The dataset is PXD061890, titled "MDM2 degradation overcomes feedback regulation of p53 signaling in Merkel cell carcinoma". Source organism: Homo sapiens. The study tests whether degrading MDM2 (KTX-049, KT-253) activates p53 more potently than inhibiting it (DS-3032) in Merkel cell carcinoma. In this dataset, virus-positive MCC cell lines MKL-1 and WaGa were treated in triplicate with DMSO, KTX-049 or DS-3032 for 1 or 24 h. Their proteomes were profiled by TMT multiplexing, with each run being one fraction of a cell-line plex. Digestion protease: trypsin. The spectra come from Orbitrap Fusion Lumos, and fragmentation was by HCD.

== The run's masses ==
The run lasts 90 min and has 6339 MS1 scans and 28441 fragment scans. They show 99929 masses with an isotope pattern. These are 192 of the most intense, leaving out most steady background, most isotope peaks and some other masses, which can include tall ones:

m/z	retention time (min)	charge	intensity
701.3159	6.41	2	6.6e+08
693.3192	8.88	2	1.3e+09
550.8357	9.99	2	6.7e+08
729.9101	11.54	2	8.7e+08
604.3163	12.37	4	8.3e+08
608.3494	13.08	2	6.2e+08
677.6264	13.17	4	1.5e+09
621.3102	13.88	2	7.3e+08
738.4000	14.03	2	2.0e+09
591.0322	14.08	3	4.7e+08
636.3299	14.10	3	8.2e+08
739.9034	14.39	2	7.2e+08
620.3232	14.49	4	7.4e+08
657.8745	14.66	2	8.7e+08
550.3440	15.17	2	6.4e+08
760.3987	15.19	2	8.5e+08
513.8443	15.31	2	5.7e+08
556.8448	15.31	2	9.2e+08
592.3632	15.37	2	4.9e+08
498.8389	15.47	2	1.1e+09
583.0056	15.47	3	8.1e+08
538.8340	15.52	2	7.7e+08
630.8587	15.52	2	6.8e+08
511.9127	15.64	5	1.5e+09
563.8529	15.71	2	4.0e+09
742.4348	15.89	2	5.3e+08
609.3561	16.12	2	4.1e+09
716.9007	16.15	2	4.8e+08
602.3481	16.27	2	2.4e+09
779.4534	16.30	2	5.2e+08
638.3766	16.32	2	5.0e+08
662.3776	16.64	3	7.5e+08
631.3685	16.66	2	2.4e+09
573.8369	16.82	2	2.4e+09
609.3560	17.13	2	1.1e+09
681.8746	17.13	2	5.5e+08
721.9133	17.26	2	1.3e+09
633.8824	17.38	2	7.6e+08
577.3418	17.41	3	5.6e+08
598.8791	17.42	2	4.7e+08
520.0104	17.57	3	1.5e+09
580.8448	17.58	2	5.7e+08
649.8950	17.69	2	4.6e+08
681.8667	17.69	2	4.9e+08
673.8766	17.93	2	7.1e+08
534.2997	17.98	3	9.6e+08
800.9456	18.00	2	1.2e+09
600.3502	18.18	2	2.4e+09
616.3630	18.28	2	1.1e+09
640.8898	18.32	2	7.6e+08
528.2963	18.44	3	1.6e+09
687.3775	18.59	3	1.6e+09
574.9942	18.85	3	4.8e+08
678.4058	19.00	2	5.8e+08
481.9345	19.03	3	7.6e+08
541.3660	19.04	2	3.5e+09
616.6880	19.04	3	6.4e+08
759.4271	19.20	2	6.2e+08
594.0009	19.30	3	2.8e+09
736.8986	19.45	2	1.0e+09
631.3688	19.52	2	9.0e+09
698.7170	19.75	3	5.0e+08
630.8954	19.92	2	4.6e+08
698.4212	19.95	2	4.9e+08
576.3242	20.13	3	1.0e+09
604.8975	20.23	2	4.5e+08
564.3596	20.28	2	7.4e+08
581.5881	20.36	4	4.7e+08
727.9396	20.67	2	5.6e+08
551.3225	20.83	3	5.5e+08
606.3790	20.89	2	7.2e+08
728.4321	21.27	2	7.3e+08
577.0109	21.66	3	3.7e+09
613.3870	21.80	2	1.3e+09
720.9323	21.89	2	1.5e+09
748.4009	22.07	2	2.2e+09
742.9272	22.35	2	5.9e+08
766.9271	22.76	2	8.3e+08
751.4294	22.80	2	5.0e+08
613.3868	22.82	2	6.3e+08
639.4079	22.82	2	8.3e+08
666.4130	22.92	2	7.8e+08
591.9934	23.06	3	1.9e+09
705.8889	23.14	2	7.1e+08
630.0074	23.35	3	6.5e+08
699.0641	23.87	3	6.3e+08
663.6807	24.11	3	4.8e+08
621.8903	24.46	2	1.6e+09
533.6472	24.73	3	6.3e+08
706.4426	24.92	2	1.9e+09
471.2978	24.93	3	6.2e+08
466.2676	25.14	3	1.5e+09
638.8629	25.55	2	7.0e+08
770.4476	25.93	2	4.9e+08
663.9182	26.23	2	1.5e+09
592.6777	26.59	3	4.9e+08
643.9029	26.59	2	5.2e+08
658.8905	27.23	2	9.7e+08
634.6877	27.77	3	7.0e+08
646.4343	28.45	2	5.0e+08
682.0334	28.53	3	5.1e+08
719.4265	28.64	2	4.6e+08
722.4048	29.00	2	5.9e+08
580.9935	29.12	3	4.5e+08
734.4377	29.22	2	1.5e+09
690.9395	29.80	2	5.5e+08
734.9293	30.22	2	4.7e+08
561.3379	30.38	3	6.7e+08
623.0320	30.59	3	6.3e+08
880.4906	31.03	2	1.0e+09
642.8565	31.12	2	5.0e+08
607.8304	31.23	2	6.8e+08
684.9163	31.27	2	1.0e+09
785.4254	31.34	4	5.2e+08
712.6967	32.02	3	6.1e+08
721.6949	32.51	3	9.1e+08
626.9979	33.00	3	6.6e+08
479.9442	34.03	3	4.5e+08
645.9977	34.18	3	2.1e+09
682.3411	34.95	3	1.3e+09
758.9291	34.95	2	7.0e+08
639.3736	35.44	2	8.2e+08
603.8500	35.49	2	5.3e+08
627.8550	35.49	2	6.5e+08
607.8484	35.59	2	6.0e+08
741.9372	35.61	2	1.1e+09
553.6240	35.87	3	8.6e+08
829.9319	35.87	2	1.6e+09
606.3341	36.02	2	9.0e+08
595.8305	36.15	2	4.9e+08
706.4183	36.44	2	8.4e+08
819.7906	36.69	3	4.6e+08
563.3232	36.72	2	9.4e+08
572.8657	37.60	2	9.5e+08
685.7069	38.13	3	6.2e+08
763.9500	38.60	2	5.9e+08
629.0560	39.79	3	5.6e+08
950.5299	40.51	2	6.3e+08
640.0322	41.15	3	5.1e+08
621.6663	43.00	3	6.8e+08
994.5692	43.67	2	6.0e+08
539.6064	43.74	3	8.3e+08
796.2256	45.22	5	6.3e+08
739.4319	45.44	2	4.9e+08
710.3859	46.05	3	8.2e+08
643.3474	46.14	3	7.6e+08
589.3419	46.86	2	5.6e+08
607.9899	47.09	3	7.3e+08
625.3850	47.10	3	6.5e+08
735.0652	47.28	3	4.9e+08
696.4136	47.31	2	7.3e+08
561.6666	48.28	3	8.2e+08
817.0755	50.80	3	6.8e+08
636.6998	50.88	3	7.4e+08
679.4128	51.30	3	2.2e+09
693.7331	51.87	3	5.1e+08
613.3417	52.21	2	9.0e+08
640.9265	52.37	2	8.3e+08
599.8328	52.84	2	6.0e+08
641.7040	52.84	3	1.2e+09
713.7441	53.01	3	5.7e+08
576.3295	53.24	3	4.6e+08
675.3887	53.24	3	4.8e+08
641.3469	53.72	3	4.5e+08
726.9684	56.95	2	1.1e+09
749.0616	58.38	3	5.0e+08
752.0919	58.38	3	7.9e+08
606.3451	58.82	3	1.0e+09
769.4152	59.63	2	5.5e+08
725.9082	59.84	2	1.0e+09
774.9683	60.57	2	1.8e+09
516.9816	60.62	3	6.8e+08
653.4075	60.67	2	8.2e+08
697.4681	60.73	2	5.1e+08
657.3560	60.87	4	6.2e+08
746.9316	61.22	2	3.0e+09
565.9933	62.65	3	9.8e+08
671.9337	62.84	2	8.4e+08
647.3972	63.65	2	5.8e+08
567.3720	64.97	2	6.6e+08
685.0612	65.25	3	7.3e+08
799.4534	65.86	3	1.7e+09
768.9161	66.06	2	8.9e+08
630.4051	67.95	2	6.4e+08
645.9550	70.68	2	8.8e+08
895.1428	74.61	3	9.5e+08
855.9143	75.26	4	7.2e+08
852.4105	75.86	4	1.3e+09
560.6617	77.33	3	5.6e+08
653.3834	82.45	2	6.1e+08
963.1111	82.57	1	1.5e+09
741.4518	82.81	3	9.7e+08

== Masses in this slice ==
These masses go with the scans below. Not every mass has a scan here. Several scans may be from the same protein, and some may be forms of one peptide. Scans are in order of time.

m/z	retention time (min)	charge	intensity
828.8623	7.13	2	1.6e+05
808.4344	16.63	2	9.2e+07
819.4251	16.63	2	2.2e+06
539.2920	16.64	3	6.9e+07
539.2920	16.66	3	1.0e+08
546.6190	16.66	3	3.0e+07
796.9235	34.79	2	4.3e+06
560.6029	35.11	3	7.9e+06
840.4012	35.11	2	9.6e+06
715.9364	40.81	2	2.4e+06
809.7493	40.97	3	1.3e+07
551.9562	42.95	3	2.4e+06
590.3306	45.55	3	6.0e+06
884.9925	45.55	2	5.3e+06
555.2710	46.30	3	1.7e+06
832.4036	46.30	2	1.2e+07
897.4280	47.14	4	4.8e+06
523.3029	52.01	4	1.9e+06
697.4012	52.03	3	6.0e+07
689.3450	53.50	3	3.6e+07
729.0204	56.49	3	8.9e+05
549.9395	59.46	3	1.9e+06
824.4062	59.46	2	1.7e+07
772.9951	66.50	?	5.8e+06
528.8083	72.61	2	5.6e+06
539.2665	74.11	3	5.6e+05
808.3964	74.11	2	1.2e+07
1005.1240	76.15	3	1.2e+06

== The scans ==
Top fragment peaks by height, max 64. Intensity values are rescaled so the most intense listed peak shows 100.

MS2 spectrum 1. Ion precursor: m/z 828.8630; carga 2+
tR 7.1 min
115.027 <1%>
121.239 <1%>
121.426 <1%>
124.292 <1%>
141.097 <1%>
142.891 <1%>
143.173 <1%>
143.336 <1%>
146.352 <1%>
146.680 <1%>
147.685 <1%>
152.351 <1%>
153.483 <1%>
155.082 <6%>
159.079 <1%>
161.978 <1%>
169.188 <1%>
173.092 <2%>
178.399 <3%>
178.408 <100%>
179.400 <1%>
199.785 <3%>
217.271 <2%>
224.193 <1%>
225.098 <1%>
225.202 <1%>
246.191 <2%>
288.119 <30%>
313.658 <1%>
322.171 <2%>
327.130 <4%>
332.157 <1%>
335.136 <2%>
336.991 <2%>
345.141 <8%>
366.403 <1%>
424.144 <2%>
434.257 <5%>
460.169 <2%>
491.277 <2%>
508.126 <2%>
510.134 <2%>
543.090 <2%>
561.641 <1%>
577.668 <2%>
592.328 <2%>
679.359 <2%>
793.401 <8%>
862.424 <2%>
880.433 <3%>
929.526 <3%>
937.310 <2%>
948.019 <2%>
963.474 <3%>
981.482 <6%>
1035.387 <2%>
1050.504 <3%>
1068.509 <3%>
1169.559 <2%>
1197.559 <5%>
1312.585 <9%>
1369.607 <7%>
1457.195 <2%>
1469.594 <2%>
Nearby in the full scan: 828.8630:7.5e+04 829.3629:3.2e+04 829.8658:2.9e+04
Peaks accounted for: y3 +PGD at 288.12 | y4 +G at 345.14 | y5 +D at 460.17 | b1 +[TMTpro]-E at 434.26 | b2 +G at 491.28 | b3 +T at 592.33 | b4 +S at 679.36 | b5 +N at 793.40 | b6 +S at 880.43 | b7 +T at 981.48 | b8 +S at 1068.51 | b9 +E at 1197.56 | b10 +D at 1312.59 | b11 +G at 1369.61 | y4-18 at 327.13 | b6-18 at 862.42 | b7-18 at 963.47 | b8-18 at 1050.50 | a9 at 1169.56
Rank 1: [TMTpro]-EGTSNSTSEDGPGD
Confidence: 99%
Other possibilities: -
From: Core histone macro-H2A.2 (MACROH2A2, Q9P0M6)

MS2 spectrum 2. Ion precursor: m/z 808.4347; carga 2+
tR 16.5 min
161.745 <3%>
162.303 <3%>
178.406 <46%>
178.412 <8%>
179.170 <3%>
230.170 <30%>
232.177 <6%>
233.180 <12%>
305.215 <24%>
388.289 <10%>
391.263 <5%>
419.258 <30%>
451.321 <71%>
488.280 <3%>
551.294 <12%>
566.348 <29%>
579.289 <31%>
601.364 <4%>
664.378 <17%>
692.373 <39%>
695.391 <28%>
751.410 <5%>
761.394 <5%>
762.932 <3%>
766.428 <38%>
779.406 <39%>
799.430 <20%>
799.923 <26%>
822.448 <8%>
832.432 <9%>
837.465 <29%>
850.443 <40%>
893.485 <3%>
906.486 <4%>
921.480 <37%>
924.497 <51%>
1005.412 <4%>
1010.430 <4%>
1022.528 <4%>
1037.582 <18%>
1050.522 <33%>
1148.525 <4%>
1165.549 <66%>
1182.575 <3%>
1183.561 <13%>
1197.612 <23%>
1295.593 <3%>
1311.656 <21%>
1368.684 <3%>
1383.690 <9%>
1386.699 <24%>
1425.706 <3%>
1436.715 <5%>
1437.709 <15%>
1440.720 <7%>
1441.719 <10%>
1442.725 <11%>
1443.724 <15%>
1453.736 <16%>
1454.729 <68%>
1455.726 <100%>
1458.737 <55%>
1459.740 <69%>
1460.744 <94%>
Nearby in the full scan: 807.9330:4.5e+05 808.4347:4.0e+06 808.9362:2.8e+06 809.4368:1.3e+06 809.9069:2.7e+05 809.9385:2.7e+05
Peaks accounted for: y1 +K[TMTpro] at 451.32 | y2 +D at 566.35 | y3 +E at 695.39 | y4 +A at 766.43 | y5 +A at 837.47 | y6 +S at 924.50 | y7 +L at 1037.58 | y8 +C[Carbamidomethyl] at 1197.61 | b1 +[TMTpro]-N at 419.26 | b2 +C[Carbamidomethyl] at 579.29 | b3 +L at 692.37 | b4 +S at 779.41 | b5 +A at 850.44 | b6 +A at 921.48 | b7 +E at 1050.52 | b8 +D at 1165.55 | y6-18 at 906.49 | b4-18 at 761.39 | b5-18 at 832.43 | b8-17 at 1148.53 | a1 at 391.26 | a2 at 551.29 | a3 at 664.38 | a4 at 751.41 | a5 at 822.45 | a6 at 893.49 | a7 at 1022.53 | precursor-18^2 at 799.43 | precursor-17^2 at 799.92 | cleaved tag at 305.22
Rank 1: [TMTpro]-NC[Carbamidomethyl]LSAAEDK[TMTpro]
Confidence: 99%
Other possibilities: -
From: Core histone macro-H2A.2 (MACROH2A2, Q9P0M6)

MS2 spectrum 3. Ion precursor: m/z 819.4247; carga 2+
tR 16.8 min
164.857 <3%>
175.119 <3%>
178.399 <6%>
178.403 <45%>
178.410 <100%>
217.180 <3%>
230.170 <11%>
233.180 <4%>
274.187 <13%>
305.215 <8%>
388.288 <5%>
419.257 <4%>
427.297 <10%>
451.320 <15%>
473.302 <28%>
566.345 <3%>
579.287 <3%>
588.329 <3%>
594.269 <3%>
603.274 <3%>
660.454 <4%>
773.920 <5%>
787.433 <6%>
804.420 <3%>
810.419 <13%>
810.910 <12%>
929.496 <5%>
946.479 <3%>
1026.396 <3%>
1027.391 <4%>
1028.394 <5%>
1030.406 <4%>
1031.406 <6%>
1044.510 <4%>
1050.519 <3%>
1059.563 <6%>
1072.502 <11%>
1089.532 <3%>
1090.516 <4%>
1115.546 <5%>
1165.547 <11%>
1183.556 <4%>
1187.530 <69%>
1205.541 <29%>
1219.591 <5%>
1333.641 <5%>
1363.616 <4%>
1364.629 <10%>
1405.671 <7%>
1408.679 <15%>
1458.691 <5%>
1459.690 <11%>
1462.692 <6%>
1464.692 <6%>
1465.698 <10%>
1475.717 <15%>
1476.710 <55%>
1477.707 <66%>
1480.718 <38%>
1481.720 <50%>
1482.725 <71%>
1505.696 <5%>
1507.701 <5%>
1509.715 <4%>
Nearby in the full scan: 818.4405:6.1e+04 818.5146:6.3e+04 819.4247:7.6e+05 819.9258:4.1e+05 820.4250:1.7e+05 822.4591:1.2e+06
Against scan 2, this peptide measures about 21.98 Da heavier. Recurring here: scan 2's b1, b2, y1 and y2. Shifted by that mass: scan 2's b7 to 1072.50, b8 to 1187.53, y6 to 946.48, y7 to 1059.56, y8 to 1219.59.
Peaks accounted for: y1 +K[TMTpro] at 451.32 | y2 +D at 566.35 | y6 at 946.48 | y7 +L at 1059.56 | y8 +C[Carbamidomethyl] at 1219.59 | b1 +[TMTpro]-N at 419.26 | b2 +C[Carbamidomethyl] at 579.29 | b7 at 1072.50 | b8 +D at 1187.53 | a7 at 1044.51 | precursor-18^2 at 810.42 | precursor-17^2 at 810.91 | cleaved tag at 305.22
Rank 1: [TMTpro]-NC[Carbamidomethyl]LSAAEDK[TMTpro], carrying a sodium ion in place of a proton (+21.982 Da) at an undetermined site
Confidence: 90%
Other possibilities: -
From: Core histone macro-H2A.2 (MACROH2A2, Q9P0M6)

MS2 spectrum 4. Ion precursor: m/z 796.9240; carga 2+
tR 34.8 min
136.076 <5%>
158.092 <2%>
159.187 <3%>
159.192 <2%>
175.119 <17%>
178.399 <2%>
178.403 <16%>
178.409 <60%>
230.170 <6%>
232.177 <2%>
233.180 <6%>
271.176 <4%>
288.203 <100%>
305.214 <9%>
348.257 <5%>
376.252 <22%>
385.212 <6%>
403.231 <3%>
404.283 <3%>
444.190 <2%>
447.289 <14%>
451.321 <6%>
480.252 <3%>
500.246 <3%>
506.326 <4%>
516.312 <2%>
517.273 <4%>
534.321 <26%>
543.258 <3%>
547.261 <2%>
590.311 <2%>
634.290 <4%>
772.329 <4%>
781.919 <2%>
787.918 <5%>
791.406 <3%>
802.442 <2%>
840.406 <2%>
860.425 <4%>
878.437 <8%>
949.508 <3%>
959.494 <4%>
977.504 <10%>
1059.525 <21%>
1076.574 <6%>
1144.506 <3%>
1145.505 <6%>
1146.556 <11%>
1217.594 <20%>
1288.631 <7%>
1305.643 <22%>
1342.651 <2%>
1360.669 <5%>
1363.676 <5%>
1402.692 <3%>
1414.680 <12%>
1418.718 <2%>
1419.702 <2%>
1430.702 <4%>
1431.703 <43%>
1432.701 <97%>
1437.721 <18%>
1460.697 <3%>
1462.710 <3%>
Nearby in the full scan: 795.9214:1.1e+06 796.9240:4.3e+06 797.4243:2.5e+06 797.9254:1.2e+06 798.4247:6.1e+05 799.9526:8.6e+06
Peaks accounted for: y1 +R at 175.12 | y2 +L at 288.20 | y3 +D at 403.23 | y4 +N at 517.27 | y7 +SVV at 802.44 | y9 +PC[Carbamidomethyl] at 1059.53 | y10 +S at 1146.56 | y11 +A at 1217.59 | b1 +[TMTpro]-A at 376.25 | b2 +A at 447.29 | b3 +S at 534.32 | b5 +PC[Carbamidomethyl] at 791.41 | b6 +S at 878.44 | b7 +V at 977.50 | b8 +V at 1076.57 | b10 +ND at 1305.64 | b11 +L at 1418.72 | y1-17 at 158.09 | y2-17 at 271.18 | y4-17 at 500.25 | b3-18 at 516.31 | b6-18 at 860.43 | b7-18 at 959.49 | a1 at 348.26 | a3 at 506.33 | a7 at 949.51 | precursor-18^2 at 787.92 | PC[Carbamidomethyl]SV internal at 444.19 | PC[Carbamidomethyl]SVV internal at 543.26 | cleaved tag at 305.21
Rank 1: [TMTpro]-AASPC[Carbamidomethyl]SVVNDLR
Confidence: 99%
Other possibilities: -
From: Thimet oligopeptidase (THOP1, P52888)

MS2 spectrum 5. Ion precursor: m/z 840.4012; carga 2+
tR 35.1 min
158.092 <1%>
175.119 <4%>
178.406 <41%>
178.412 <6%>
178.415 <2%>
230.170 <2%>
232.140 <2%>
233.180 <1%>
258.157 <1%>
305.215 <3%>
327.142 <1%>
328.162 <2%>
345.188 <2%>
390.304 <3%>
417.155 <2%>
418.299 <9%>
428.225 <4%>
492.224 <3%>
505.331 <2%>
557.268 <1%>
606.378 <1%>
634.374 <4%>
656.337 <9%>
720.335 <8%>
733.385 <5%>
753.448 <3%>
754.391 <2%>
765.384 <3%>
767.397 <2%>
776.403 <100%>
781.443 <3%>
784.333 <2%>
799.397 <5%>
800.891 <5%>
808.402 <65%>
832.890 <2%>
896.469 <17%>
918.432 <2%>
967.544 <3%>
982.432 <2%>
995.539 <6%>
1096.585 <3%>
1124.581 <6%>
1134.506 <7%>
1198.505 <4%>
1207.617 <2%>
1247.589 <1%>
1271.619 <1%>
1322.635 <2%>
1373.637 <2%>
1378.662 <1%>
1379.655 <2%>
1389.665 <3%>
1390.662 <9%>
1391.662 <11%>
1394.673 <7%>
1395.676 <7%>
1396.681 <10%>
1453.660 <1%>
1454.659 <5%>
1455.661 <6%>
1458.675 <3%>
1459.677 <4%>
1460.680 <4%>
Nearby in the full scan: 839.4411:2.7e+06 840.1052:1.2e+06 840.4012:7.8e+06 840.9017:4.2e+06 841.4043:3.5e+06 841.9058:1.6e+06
Peaks accounted for: y1 +R at 175.12 | y6 at 784.33 | b1 +[TMTpro]-L at 418.30 | b2 +S at 505.33 | b3 +E at 634.37 | b4 +F at 781.44 | b5 +D at 896.47 | b6 +V at 995.54 | b7 +E at 1124.58 | b8 +M[Oxidation] at 1271.62 | y1-17 at 158.09 | y2-64 at 258.16 | y3-64 at 345.19 | y4-64 at 492.22 | y6-64 at 720.34 | y8-64 at 982.43 | y10-64 at 1198.51 | b8-64 at 1207.62 | a1 at 390.30 | a3 at 606.38 | a4 at 753.45 | a6 at 967.54 | a7 at 1096.59 | precursor-64^2 at 808.40 | cleaved tag at 305.22
Rank 1: [TMTpro]-LSEFDVEM[Oxidation]SM[Oxidation]R
Confidence: 90%
Other possibilities: -
From: Thimet oligopeptidase (THOP1, P52888)

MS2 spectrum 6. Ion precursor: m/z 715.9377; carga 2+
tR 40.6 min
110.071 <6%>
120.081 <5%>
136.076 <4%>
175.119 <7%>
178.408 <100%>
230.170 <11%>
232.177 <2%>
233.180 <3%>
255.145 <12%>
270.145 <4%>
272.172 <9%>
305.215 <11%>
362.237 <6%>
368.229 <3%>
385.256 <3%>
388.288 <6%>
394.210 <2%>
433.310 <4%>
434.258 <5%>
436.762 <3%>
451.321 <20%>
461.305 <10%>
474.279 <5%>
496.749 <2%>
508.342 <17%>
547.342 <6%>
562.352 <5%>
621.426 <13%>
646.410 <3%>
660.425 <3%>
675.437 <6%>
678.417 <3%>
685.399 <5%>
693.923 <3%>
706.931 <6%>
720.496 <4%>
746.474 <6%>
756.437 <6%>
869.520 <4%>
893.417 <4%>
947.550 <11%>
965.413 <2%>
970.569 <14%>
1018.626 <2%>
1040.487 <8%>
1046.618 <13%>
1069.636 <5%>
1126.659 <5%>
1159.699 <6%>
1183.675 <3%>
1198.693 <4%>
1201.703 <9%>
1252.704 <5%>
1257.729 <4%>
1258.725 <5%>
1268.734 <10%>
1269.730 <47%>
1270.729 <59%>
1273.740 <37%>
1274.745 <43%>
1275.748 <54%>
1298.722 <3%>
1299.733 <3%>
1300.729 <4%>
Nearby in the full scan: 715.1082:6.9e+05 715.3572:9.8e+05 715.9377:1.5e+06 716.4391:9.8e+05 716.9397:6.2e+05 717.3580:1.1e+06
Peaks accounted for: y1 +R at 175.12 | y2 +P at 272.17 | y3 +L at 385.26 | y7 at 685.40 | y8 +A at 756.44 | y9 +I at 869.52 | y10 +T at 970.57 | y11 +V at 1069.64 | b1 +[TMTpro]-G at 362.24 | b2 +V at 461.31 | b3 +T at 562.35 | b4 +I at 675.44 | b5 +A at 746.47 | b8 +SGG at 947.55 | b9 +V at 1046.62 | b10 +L at 1159.70 | y2-17 at 255.15 | y3-17 at 368.23 | a2 at 433.31 | a9 at 1018.63 | precursor-18^2 at 706.93 | cleaved tag at 305.22
Rank 1: [TMTpro]-GVTIASGGVLPR
Confidence: 99%
Other possibilities: -
From: Core histone macro-H2A.2 (MACROH2A2, Q9P0M6)

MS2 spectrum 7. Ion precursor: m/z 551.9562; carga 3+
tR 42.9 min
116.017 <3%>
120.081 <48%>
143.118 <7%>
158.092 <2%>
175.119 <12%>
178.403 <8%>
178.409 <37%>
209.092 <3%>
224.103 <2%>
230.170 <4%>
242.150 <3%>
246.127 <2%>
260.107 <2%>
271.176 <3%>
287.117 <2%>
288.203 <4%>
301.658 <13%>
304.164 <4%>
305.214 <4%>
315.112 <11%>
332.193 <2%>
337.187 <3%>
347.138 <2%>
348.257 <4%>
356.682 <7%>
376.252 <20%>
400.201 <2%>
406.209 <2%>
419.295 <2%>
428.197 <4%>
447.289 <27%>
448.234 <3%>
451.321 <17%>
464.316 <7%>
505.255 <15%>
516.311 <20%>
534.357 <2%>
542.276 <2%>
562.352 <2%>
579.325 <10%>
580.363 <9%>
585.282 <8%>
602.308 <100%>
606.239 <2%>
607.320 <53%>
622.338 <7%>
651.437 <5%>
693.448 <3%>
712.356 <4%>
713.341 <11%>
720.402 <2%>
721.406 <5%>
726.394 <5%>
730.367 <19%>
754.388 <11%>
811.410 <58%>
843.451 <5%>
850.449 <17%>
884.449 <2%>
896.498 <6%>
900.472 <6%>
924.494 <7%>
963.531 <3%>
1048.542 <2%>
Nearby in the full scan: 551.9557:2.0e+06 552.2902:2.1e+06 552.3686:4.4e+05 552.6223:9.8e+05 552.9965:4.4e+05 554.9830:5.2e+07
Peaks accounted for: y1 +R at 175.12 | y2 +L at 288.20 | y3 +C[Carbamidomethyl] at 448.23 | y4 +G at 505.26 | y5 +P at 602.31 | y5^2 at 301.66 | y6 +Q at 730.37 | y7 +L at 843.45 | y8 +G at 900.47 | b1 +[TMTpro]-A at 376.25 | b2 +A at 447.29 | b3 +C[Carbamidomethyl] at 607.32 | b4 +F at 754.39 | b5 +G at 811.41 | b6 +L at 924.49 | y1-17 at 158.09 | y2-17 at 271.18 | y5-17 at 585.28 | y6-17 at 713.34 | a1 at 348.26 | a2 at 419.30 | a3 at 579.33 | a4 at 726.39 | a6 at 896.50 | LQ internal at 242.15 | PGC[Carbamidomethyl] internal at 315.11 | PGC[Carbamidomethyl]L internal at 428.20 | immonium F at 120.08 | cleaved tag at 305.21
Rank 1: [TMTpro]-AAC[Carbamidomethyl]FGLQPGC[Carbamidomethyl]LR
Confidence: 99%
Other possibilities: -
From: Thimet oligopeptidase (THOP1, P52888)

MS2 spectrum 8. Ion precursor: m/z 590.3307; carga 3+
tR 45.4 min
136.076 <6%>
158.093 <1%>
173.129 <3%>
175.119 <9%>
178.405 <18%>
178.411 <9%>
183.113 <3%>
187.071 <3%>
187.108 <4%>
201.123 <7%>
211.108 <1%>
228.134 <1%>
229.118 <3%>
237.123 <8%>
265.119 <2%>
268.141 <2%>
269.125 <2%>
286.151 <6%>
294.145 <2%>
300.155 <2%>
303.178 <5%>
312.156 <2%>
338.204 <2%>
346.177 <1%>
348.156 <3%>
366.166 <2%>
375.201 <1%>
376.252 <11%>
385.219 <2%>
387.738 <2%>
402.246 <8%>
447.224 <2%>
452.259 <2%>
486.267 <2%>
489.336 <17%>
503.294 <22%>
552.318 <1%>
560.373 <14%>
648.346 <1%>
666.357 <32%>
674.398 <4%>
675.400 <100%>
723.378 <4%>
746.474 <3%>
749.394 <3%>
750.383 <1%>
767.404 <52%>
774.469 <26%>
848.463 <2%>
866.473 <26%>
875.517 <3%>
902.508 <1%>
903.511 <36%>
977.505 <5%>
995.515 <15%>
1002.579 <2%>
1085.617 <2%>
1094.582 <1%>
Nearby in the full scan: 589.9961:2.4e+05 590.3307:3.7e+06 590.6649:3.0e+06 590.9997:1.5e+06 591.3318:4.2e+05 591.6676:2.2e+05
Peaks accounted for: y1 +R at 175.12 | y2 +Q at 303.18 | y3 +V at 402.25 | y4 +T at 503.29 | y5 +Y at 666.36 | y6 +T at 767.40 | y7 +V at 866.47 | y8 +E at 995.52 | y9 +V at 1094.58 | b1 +[TMTpro]-A at 376.25 | b2 +L at 489.34 | b3 +A at 560.37 | b4 +D at 675.40 | b5 +V at 774.47 | b6 +E at 903.51 | b7 +V at 1002.58 | y1-17 at 158.09 | y2-17 at 286.15 | y3-17 at 385.22 | y4-17 at 486.27 | y5-18 at 648.35 | y6-18 at 749.39 | y6-17 at 750.38 | y6-18^2 at 375.20 | y7-18 at 848.46 | y8-18 at 977.51 | b8-18 at 1085.62 | a5 at 746.47 | a6 at 875.52 | VT-28 internal at 173.13 | VT-18 internal at 183.11 | AD internal at 187.07 | VT internal at 201.12 | VE-18 internal at 211.11 | VQ internal at 228.13 | VE internal at 229.12 | TY-28 internal at 237.12 | TY internal at 265.12 | LAD internal at 300.16 | TYT-18 internal at 348.16 | TYT internal at 366.17 | immonium Y at 136.08
Rank 1: [TMTpro]-ALADVEVTYTVQR
Confidence: 99%
Other possibilities: -
From: Thimet oligopeptidase (THOP1, P52888)

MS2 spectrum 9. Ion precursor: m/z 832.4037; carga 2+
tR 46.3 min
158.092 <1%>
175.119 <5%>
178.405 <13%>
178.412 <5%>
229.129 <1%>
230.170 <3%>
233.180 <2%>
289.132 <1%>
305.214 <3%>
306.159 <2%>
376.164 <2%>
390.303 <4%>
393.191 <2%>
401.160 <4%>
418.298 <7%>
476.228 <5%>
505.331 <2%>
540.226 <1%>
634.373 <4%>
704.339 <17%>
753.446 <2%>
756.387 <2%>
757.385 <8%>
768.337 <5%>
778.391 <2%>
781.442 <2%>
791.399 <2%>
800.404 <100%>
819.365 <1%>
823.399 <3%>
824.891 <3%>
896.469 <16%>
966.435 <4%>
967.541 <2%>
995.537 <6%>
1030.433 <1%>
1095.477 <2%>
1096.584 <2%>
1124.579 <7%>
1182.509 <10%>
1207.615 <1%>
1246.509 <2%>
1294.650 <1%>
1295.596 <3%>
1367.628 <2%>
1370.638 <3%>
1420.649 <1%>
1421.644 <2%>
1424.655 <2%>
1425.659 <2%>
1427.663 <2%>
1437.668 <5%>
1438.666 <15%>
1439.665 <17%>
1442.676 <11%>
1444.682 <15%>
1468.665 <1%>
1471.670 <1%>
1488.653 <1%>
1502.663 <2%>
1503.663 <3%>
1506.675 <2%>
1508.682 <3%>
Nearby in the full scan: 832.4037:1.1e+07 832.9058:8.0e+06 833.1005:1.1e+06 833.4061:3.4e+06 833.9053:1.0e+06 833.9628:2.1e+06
Against scan 5, the neutral mass is about 16.00 Da lighter. Recurring here: scan 5's b1, b2, b3, b4, b5, b6, b7 and y1. Moved by the same mass: scan 5's y6 to 768.34.
Peaks accounted for: y1 +R at 175.12 | y2 +M at 306.16 | y3 +S at 393.19 | y4 +M[Oxidation] at 540.23 | y6 +VE at 768.34 | y8 +FD at 1030.43 | y10 +SE at 1246.51 | b1 +[TMTpro]-L at 418.30 | b2 +S at 505.33 | b3 +E at 634.37 | b4 +F at 781.44 | b5 +D at 896.47 | b6 +V at 995.54 | b7 +E at 1124.58 | y1-17 at 158.09 | y2-17 at 289.13 | y3-17 at 376.16 | y4-64 at 476.23 | y6-64 at 704.34 | y7-64 at 819.37 | y8-64 at 966.44 | y9-64 at 1095.48 | y10-64 at 1182.51 | b8-64 at 1207.62 | b9-64 at 1294.65 | b10-18 at 1471.67 | a1 at 390.30 | a4 at 753.45 | a6 at 967.54 | a7 at 1096.58 | precursor-64^2 at 800.40 | precursor-18^2 at 823.40 | cleaved tag at 305.21
Rank 1: [TMTpro]-LSEFDVEM[Oxidation]SMR
Confidence: 99%
Other possibilities: -
From: Thimet oligopeptidase (THOP1, P52888)

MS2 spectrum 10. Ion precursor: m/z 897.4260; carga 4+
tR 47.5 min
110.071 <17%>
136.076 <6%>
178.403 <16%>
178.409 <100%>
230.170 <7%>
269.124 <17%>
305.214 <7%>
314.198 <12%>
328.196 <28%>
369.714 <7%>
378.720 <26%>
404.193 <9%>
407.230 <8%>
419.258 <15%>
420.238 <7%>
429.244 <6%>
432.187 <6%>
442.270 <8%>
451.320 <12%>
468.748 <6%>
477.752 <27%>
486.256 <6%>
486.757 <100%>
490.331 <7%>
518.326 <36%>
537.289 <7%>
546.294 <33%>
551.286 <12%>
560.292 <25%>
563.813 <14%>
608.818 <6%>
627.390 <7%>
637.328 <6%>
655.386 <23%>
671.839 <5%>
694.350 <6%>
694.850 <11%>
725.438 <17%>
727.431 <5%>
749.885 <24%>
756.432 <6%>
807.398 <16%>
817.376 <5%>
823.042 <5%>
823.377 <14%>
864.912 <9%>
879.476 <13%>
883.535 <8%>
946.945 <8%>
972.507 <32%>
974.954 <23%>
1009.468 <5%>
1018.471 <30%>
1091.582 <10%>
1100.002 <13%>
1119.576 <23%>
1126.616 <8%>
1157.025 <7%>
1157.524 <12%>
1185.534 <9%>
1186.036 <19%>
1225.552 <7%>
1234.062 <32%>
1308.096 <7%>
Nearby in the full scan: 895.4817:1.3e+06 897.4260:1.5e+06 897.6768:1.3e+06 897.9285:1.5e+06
Peaks accounted for: y1 +K[TMTpro] at 451.32 | y3 +FE at 727.43 | y4 +R at 883.54 | y4^2 at 442.27 | y6 +QD at 1126.62 | y6^2 at 563.81 | y9^2 +AWD at 749.89 | y10^2 +D at 807.40 | y11^2 +D at 864.91 | y13^2 +GY at 974.95 | y14^2 +S at 1018.47 | y15^2 +Y at 1100.00 | y16^2 +N at 1157.03 | y17^2 +G at 1185.53 | y18^2 +P at 1234.06 | y18^3 at 823.04 | b1 +[TMTpro]-N at 419.26 | b2 +V at 518.33 | b3 +H at 655.39 | b3^2 at 328.20 | b4 +T at 756.43 | b4^2 at 378.72 | b5^2 +T at 429.24 | b6 +D at 972.51 | b6^2 at 486.76 | b7 +F at 1119.58 | b7^2 at 560.29 | b8^2 +P at 608.82 | b9^2 +G at 637.33 | b10^2 +N at 694.35 | y14-18^2 at 1009.47 | y18-17^2 at 1225.55 | b4-18^2 at 369.71 | b5-18^2 at 420.24 | b6-18^2 at 477.75 | b7-18^2 at 551.29 | a2 at 490.33 | a3 at 627.39 | a7 at 1091.58 | PGN internal at 269.12 | PGNY internal at 432.19 | immonium H at 110.07 | immonium Y at 136.08 | cleaved tag at 305.21 | b10^2 iso1 at 694.85 | y18^3 iso1 at 823.38 | y16^2 iso1 at 1157.52 | y17^2 iso1 at 1186.04
Rank 1: [TMTpro]-NVHTTDFPGNYSGYDDAWDQDRFEK[TMTpro] with an M+1 precursor
Confidence: 90%
Other possibilities: -
From: DNA-directed RNA polymerases I and III subunit RPAC1 (POLR1C, O15160)

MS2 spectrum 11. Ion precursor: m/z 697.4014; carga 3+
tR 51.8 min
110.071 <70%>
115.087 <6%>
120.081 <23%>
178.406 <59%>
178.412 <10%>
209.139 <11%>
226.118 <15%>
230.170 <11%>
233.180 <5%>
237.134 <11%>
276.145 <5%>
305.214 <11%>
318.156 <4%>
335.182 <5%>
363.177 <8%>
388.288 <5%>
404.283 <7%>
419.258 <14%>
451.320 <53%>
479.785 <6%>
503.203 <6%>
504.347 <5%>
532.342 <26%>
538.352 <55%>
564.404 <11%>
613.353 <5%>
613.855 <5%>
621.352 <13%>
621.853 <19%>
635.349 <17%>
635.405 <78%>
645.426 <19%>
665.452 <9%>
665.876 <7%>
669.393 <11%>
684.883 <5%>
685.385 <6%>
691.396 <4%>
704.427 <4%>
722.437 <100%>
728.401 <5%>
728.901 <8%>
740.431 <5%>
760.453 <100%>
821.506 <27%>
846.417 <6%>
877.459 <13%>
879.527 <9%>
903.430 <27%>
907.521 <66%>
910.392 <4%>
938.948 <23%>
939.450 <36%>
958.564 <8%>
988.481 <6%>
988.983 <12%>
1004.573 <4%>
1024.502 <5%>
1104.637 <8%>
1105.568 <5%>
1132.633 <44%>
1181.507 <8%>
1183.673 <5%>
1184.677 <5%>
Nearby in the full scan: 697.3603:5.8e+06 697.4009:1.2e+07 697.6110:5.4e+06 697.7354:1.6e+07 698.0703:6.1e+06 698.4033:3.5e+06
Peaks accounted for: y1 +K[TMTpro] at 451.32 | y2 +S at 538.35 | y3 +P at 635.41 | y4 +S at 722.44 | y5 +V at 821.51 | y6 +H at 958.56 | y6^2 at 479.79 | y8 +PQ at 1183.67 | y9^2 +F at 665.88 | b1 +[TMTpro]-N at 419.26 | b2 +I at 532.34 | b3 +L at 645.43 | b4 +D at 760.45 | b5 +F at 907.52 | b6 +P at 1004.57 | b7 +Q at 1132.63 | b8^2 +H at 635.35 | b9^2 +V at 684.88 | b10^2 +S at 728.40 | y4-18 at 704.43 | a2 at 504.35 | a5 at 879.53 | a7 at 1104.64 | precursor-18^3 at 691.40 | HV-28 internal at 209.14 | PQ internal at 226.12 | HV internal at 237.13 | PQH internal at 363.18 | immonium H at 110.07 | immonium F at 120.08 | cleaved tag at 305.21 | b9^2 iso1 at 685.39 | b10^2 iso1 at 728.90 | y8 iso1 at 1184.68
Rank 1: [TMTpro]-NILDFPQHVSPSK[TMTpro]
Confidence: 99%
Other possibilities: -
From: Thimet oligopeptidase (THOP1, P52888)

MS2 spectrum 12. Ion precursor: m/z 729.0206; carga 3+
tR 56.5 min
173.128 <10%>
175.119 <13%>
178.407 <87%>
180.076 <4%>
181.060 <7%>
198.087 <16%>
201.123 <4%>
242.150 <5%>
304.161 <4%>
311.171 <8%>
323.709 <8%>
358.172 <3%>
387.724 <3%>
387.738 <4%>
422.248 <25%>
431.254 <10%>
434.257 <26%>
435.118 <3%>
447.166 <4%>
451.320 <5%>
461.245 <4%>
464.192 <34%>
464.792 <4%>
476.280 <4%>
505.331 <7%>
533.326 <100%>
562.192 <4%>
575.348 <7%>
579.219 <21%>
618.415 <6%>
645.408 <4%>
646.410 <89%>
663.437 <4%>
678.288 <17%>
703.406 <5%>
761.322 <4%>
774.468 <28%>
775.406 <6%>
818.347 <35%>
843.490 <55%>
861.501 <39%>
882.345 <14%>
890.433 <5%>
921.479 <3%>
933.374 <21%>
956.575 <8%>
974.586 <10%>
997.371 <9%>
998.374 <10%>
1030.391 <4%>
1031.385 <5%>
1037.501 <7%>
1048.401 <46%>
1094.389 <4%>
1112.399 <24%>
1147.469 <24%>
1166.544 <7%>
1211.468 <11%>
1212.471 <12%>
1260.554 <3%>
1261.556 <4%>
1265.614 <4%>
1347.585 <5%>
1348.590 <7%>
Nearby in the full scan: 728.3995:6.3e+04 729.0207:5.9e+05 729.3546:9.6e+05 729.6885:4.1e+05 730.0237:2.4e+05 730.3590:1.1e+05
Peaks accounted for: y1 +R at 175.12 | y2 +E at 304.16 | y3 +C[Carbamidomethyl] at 464.19 | y4 +D at 579.22 | y5 +V at 678.29 | y7 +GM[Oxidation] at 882.35 | y8 +D at 997.37 | y9 +D at 1112.40 | y10 +V at 1211.47 | b1 +[TMTpro]-E at 434.26 | b2 +V at 533.33 | b3 +L at 646.41 | b4 +Q at 774.47 | b5 +S at 861.50 | b6 +L at 974.59 | y3-17 at 447.17 | y4-17 at 562.19 | y8-64 at 933.37 | y9-64 at 1048.40 | y9-18 at 1094.39 | y10-64 at 1147.47 | y11-64 at 1260.55 | y12-64 at 1347.59 | y13-18^2 at 761.32 | y14-17^2 at 818.35 | b5-18 at 843.49 | b6-18 at 956.58 | a2 at 505.33 | a3 at 618.42 | SL-28 internal at 173.13 | SL internal at 201.12 | LQ internal at 242.15 | DDGM[Oxidation] internal at 435.12 | y8 iso1 at 998.37 | y10 iso1 at 1212.47 | y11-64 iso1 at 1261.56 | y12-64 iso1 at 1348.59
Rank 1: [TMTpro]-EVLQSLVDDGM[Oxidation]VDC[Carbamidomethyl]ER
Confidence: 99%
Other possibilities: -
From: Meiotic nuclear division protein 1 homolog (MND1, Q9BWT6)

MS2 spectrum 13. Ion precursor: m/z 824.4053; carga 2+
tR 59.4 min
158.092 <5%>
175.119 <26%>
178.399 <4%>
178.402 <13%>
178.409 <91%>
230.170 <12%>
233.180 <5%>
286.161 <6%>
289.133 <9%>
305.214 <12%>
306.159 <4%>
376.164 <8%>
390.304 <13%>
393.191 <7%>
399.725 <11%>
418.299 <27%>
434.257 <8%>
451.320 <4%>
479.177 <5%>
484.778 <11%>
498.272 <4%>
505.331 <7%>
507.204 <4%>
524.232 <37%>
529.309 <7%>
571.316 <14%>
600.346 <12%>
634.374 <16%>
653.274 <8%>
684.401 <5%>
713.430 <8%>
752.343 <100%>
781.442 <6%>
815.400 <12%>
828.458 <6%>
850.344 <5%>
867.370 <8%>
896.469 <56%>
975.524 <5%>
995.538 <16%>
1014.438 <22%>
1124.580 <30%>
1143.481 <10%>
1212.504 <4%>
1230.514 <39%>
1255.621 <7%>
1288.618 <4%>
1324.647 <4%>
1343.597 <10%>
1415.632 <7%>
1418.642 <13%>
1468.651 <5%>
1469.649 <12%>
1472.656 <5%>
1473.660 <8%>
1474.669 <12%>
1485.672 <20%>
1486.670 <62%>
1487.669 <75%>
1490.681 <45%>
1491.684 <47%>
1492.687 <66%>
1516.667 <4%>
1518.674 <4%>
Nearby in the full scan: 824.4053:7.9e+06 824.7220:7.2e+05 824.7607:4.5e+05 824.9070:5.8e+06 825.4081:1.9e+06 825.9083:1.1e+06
Relative to scan 9, the neutral mass is about 16.00 Da lighter. Recurring here: that scan's b3, b4, b5, b6, b7, y1, y2 and y3. Moved by the same mass: scan 9's y4 to 524.23, y6 to 752.34, y8 to 1014.44, y10 to 1230.51.
Peaks accounted for: y1 +R at 175.12 | y2 +M at 306.16 | y3 +S at 393.19 | y4 +M at 524.23 | y5 +E at 653.27 | y6 +V at 752.34 | y7 +D at 867.37 | y8 +F at 1014.44 | y9 +E at 1143.48 | y10 +S at 1230.51 | b1 +[TMTpro]-L at 418.30 | b2 +S at 505.33 | b3 +E at 634.37 | b4 +F at 781.44 | b5 +D at 896.47 | b6 +V at 995.54 | b7 +E at 1124.58 | b8 +M at 1255.62 | y1-17 at 158.09 | y2-17 at 289.13 | y3-17 at 376.16 | y4-17 at 507.20 | y7-17 at 850.34 | y10-18 at 1212.50 | b9-18 at 1324.65 | a1 at 390.30 | precursor-18^2 at 815.40 | SEFD internal at 479.18 | cleaved tag at 305.21
Rank 1: [TMTpro]-LSEFDVEMSMR
Confidence: 99%
Other possibilities: -
From: Thimet oligopeptidase (THOP1, P52888)

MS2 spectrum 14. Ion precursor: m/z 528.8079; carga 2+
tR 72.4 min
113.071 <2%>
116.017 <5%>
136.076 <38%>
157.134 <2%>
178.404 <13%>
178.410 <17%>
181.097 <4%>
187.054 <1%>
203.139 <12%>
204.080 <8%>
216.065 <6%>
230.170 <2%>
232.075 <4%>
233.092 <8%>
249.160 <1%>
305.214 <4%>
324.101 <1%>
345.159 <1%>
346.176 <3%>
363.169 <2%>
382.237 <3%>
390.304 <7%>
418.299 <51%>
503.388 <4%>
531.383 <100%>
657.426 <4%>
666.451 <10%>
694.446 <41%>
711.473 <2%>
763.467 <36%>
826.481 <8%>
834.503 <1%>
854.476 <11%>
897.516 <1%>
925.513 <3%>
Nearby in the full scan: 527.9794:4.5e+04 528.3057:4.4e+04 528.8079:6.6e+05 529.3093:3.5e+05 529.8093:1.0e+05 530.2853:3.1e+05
Peaks accounted for: nothing assigned
Rank 1: no reliable match

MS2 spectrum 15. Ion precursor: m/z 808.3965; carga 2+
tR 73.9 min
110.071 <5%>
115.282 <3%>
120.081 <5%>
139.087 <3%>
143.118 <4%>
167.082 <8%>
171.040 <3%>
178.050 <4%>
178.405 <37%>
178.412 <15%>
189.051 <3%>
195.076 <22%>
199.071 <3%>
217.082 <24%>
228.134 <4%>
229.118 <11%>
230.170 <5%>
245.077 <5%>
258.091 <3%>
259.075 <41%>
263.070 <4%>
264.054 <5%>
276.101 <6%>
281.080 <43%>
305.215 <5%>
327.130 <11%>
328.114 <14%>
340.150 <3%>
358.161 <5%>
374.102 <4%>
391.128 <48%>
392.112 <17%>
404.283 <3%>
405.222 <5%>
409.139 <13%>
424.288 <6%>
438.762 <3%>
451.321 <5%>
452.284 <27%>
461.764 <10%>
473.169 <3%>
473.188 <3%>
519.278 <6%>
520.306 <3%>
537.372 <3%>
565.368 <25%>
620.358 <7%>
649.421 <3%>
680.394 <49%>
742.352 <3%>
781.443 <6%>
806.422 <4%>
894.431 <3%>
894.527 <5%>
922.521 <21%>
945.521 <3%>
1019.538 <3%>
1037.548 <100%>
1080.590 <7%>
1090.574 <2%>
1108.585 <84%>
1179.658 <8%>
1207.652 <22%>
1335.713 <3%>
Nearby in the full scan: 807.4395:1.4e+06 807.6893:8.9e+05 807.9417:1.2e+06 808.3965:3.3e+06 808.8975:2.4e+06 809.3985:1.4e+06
Peaks accounted for: y2 +M[Oxidation]D at 281.08 | y3 +Q at 409.14 | b1 +[TMTpro]-F at 452.28 | b2 +L at 565.37 | b3 +D at 680.39 | b5 +EL at 922.52 | b6 +D at 1037.55 | b7 +A at 1108.59 | b8 +V at 1207.65 | b9 +Q at 1335.71 | y2-64 at 217.08 | y2-18 at 263.07 | y3-18 at 391.13 | y3-17 at 392.11 | b6-18 at 1019.54 | b7-18 at 1090.57 | a1 at 424.29 | a2 at 537.37 | a5 at 894.53 | a7 at 1080.59 | a8 at 1179.66 | VQ internal at 228.13 | LD internal at 229.12 | DE internal at 245.08 | QM[Oxidation] internal at 276.10 | LDE-18 internal at 340.15 | LDE internal at 358.16 | DELD internal at 473.19 | immonium F at 120.08 | cleaved tag at 305.22
Rank 1: [TMTpro]-FLDELDAVQM[Oxidation]D
Confidence: 99%
Other possibilities: -
From: DNA-directed RNA polymerases I and III subunit RPAC1 (POLR1C, O15160)

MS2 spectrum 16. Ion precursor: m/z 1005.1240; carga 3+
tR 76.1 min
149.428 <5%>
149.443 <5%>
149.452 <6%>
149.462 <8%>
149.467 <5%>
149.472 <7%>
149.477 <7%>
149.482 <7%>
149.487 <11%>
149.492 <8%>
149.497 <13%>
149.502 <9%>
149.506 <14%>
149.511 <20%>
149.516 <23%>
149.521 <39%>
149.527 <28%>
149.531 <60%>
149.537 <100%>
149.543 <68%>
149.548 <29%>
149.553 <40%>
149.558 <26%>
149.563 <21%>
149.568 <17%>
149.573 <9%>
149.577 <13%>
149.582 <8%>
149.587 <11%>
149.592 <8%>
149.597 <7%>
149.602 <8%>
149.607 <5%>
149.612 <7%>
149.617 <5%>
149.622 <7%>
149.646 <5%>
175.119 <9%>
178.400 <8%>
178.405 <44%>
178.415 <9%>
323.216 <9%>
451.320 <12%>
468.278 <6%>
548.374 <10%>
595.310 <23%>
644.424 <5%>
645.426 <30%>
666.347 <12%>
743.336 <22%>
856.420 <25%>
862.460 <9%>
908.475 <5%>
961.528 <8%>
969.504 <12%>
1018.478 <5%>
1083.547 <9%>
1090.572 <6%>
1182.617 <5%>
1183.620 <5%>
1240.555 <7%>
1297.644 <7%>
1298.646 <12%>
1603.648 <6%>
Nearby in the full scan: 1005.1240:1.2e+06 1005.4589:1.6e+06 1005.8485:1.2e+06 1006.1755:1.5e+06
Peaks accounted for: nothing assigned
Rank 1: unidentified

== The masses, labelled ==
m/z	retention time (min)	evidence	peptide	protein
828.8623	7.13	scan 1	[TMTpro]-EGTSNSTSEDGPGD	MACROH2A2
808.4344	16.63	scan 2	[TMTpro]-NC[Carbamidomethyl]LSAAEDK[TMTpro]	MACROH2A2
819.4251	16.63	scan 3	[TMTpro]-NC[Carbamidomethyl]LSAAEDK[TMTpro] with a sodium ion in place of a proton (+21.982 Da); the site is not settled	MACROH2A2
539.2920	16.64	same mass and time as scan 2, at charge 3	[TMTpro]-NC[Carbamidomethyl]LSAAEDK[TMTpro]	MACROH2A2
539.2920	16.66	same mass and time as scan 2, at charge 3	[TMTpro]-NC[Carbamidomethyl]LSAAEDK[TMTpro]	MACROH2A2
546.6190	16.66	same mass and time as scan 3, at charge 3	[TMTpro]-NC[Carbamidomethyl]LSAAEDK[TMTpro], carrying a sodium ion in place of a proton (+21.982 Da) at an undetermined site	MACROH2A2
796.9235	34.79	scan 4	[TMTpro]-AASPC[Carbamidomethyl]SVVNDLR	THOP1
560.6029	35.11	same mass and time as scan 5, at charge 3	[TMTpro]-LSEFDVEM[Oxidation]SM[Oxidation]R	THOP1
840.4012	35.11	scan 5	[TMTpro]-LSEFDVEM[Oxidation]SM[Oxidation]R	THOP1
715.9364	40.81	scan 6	[TMTpro]-GVTIASGGVLPR	MACROH2A2
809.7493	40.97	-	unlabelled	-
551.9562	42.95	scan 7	[TMTpro]-AAC[Carbamidomethyl]FGLQPGC[Carbamidomethyl]LR	THOP1
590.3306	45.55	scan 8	[TMTpro]-ALADVEVTYTVQR	THOP1
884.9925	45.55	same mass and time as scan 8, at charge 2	[TMTpro]-ALADVEVTYTVQR	THOP1
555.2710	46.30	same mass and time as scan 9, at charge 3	[TMTpro]-LSEFDVEM[Oxidation]SMR	THOP1
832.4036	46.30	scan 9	[TMTpro]-LSEFDVEM[Oxidation]SMR	THOP1
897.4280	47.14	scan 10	[TMTpro]-NVHTTDFPGNYSGYDDAWDQDRFEK[TMTpro] with an M+1 precursor	POLR1C
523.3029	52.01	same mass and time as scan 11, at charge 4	[TMTpro]-NILDFPQHVSPSK[TMTpro]	THOP1
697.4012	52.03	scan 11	[TMTpro]-NILDFPQHVSPSK[TMTpro]	THOP1
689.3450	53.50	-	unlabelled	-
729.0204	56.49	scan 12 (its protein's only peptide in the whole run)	[TMTpro]-EVLQSLVDDGM[Oxidation]VDC[Carbamidomethyl]ER	MND1 (rests on one peptide)
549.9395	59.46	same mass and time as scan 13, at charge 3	[TMTpro]-LSEFDVEMSMR	THOP1
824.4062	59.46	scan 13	[TMTpro]-LSEFDVEMSMR	THOP1
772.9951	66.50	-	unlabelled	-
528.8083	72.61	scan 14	unlabelled	-
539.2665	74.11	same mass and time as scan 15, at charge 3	[TMTpro]-FLDELDAVQM[Oxidation]D	POLR1C
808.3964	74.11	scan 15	[TMTpro]-FLDELDAVQM[Oxidation]D	POLR1C
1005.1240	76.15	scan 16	unlabelled	-

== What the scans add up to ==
- Scans 1, 2, 3 and 6: 3 peptides of Core histone macro-H2A.2 (MACROH2A2, Q9P0M6). These scans cover residues 97-108, 168-181 and 296-304 of its 372 residues.
- Scans 4, 5, 7, 8, 9, 11 and 13: 5 peptides of Thimet oligopeptidase (THOP1, P52888). These scans cover residues 14-25, 67-92, 105-115 and 425-436 of its 689 residues.
- Scans 10 and 15: 2 peptides of DNA-directed RNA polymerases I and III subunit RPAC1 (POLR1C, O15160). These scans cover residues 23-47 and 336-346 of its 346 residues.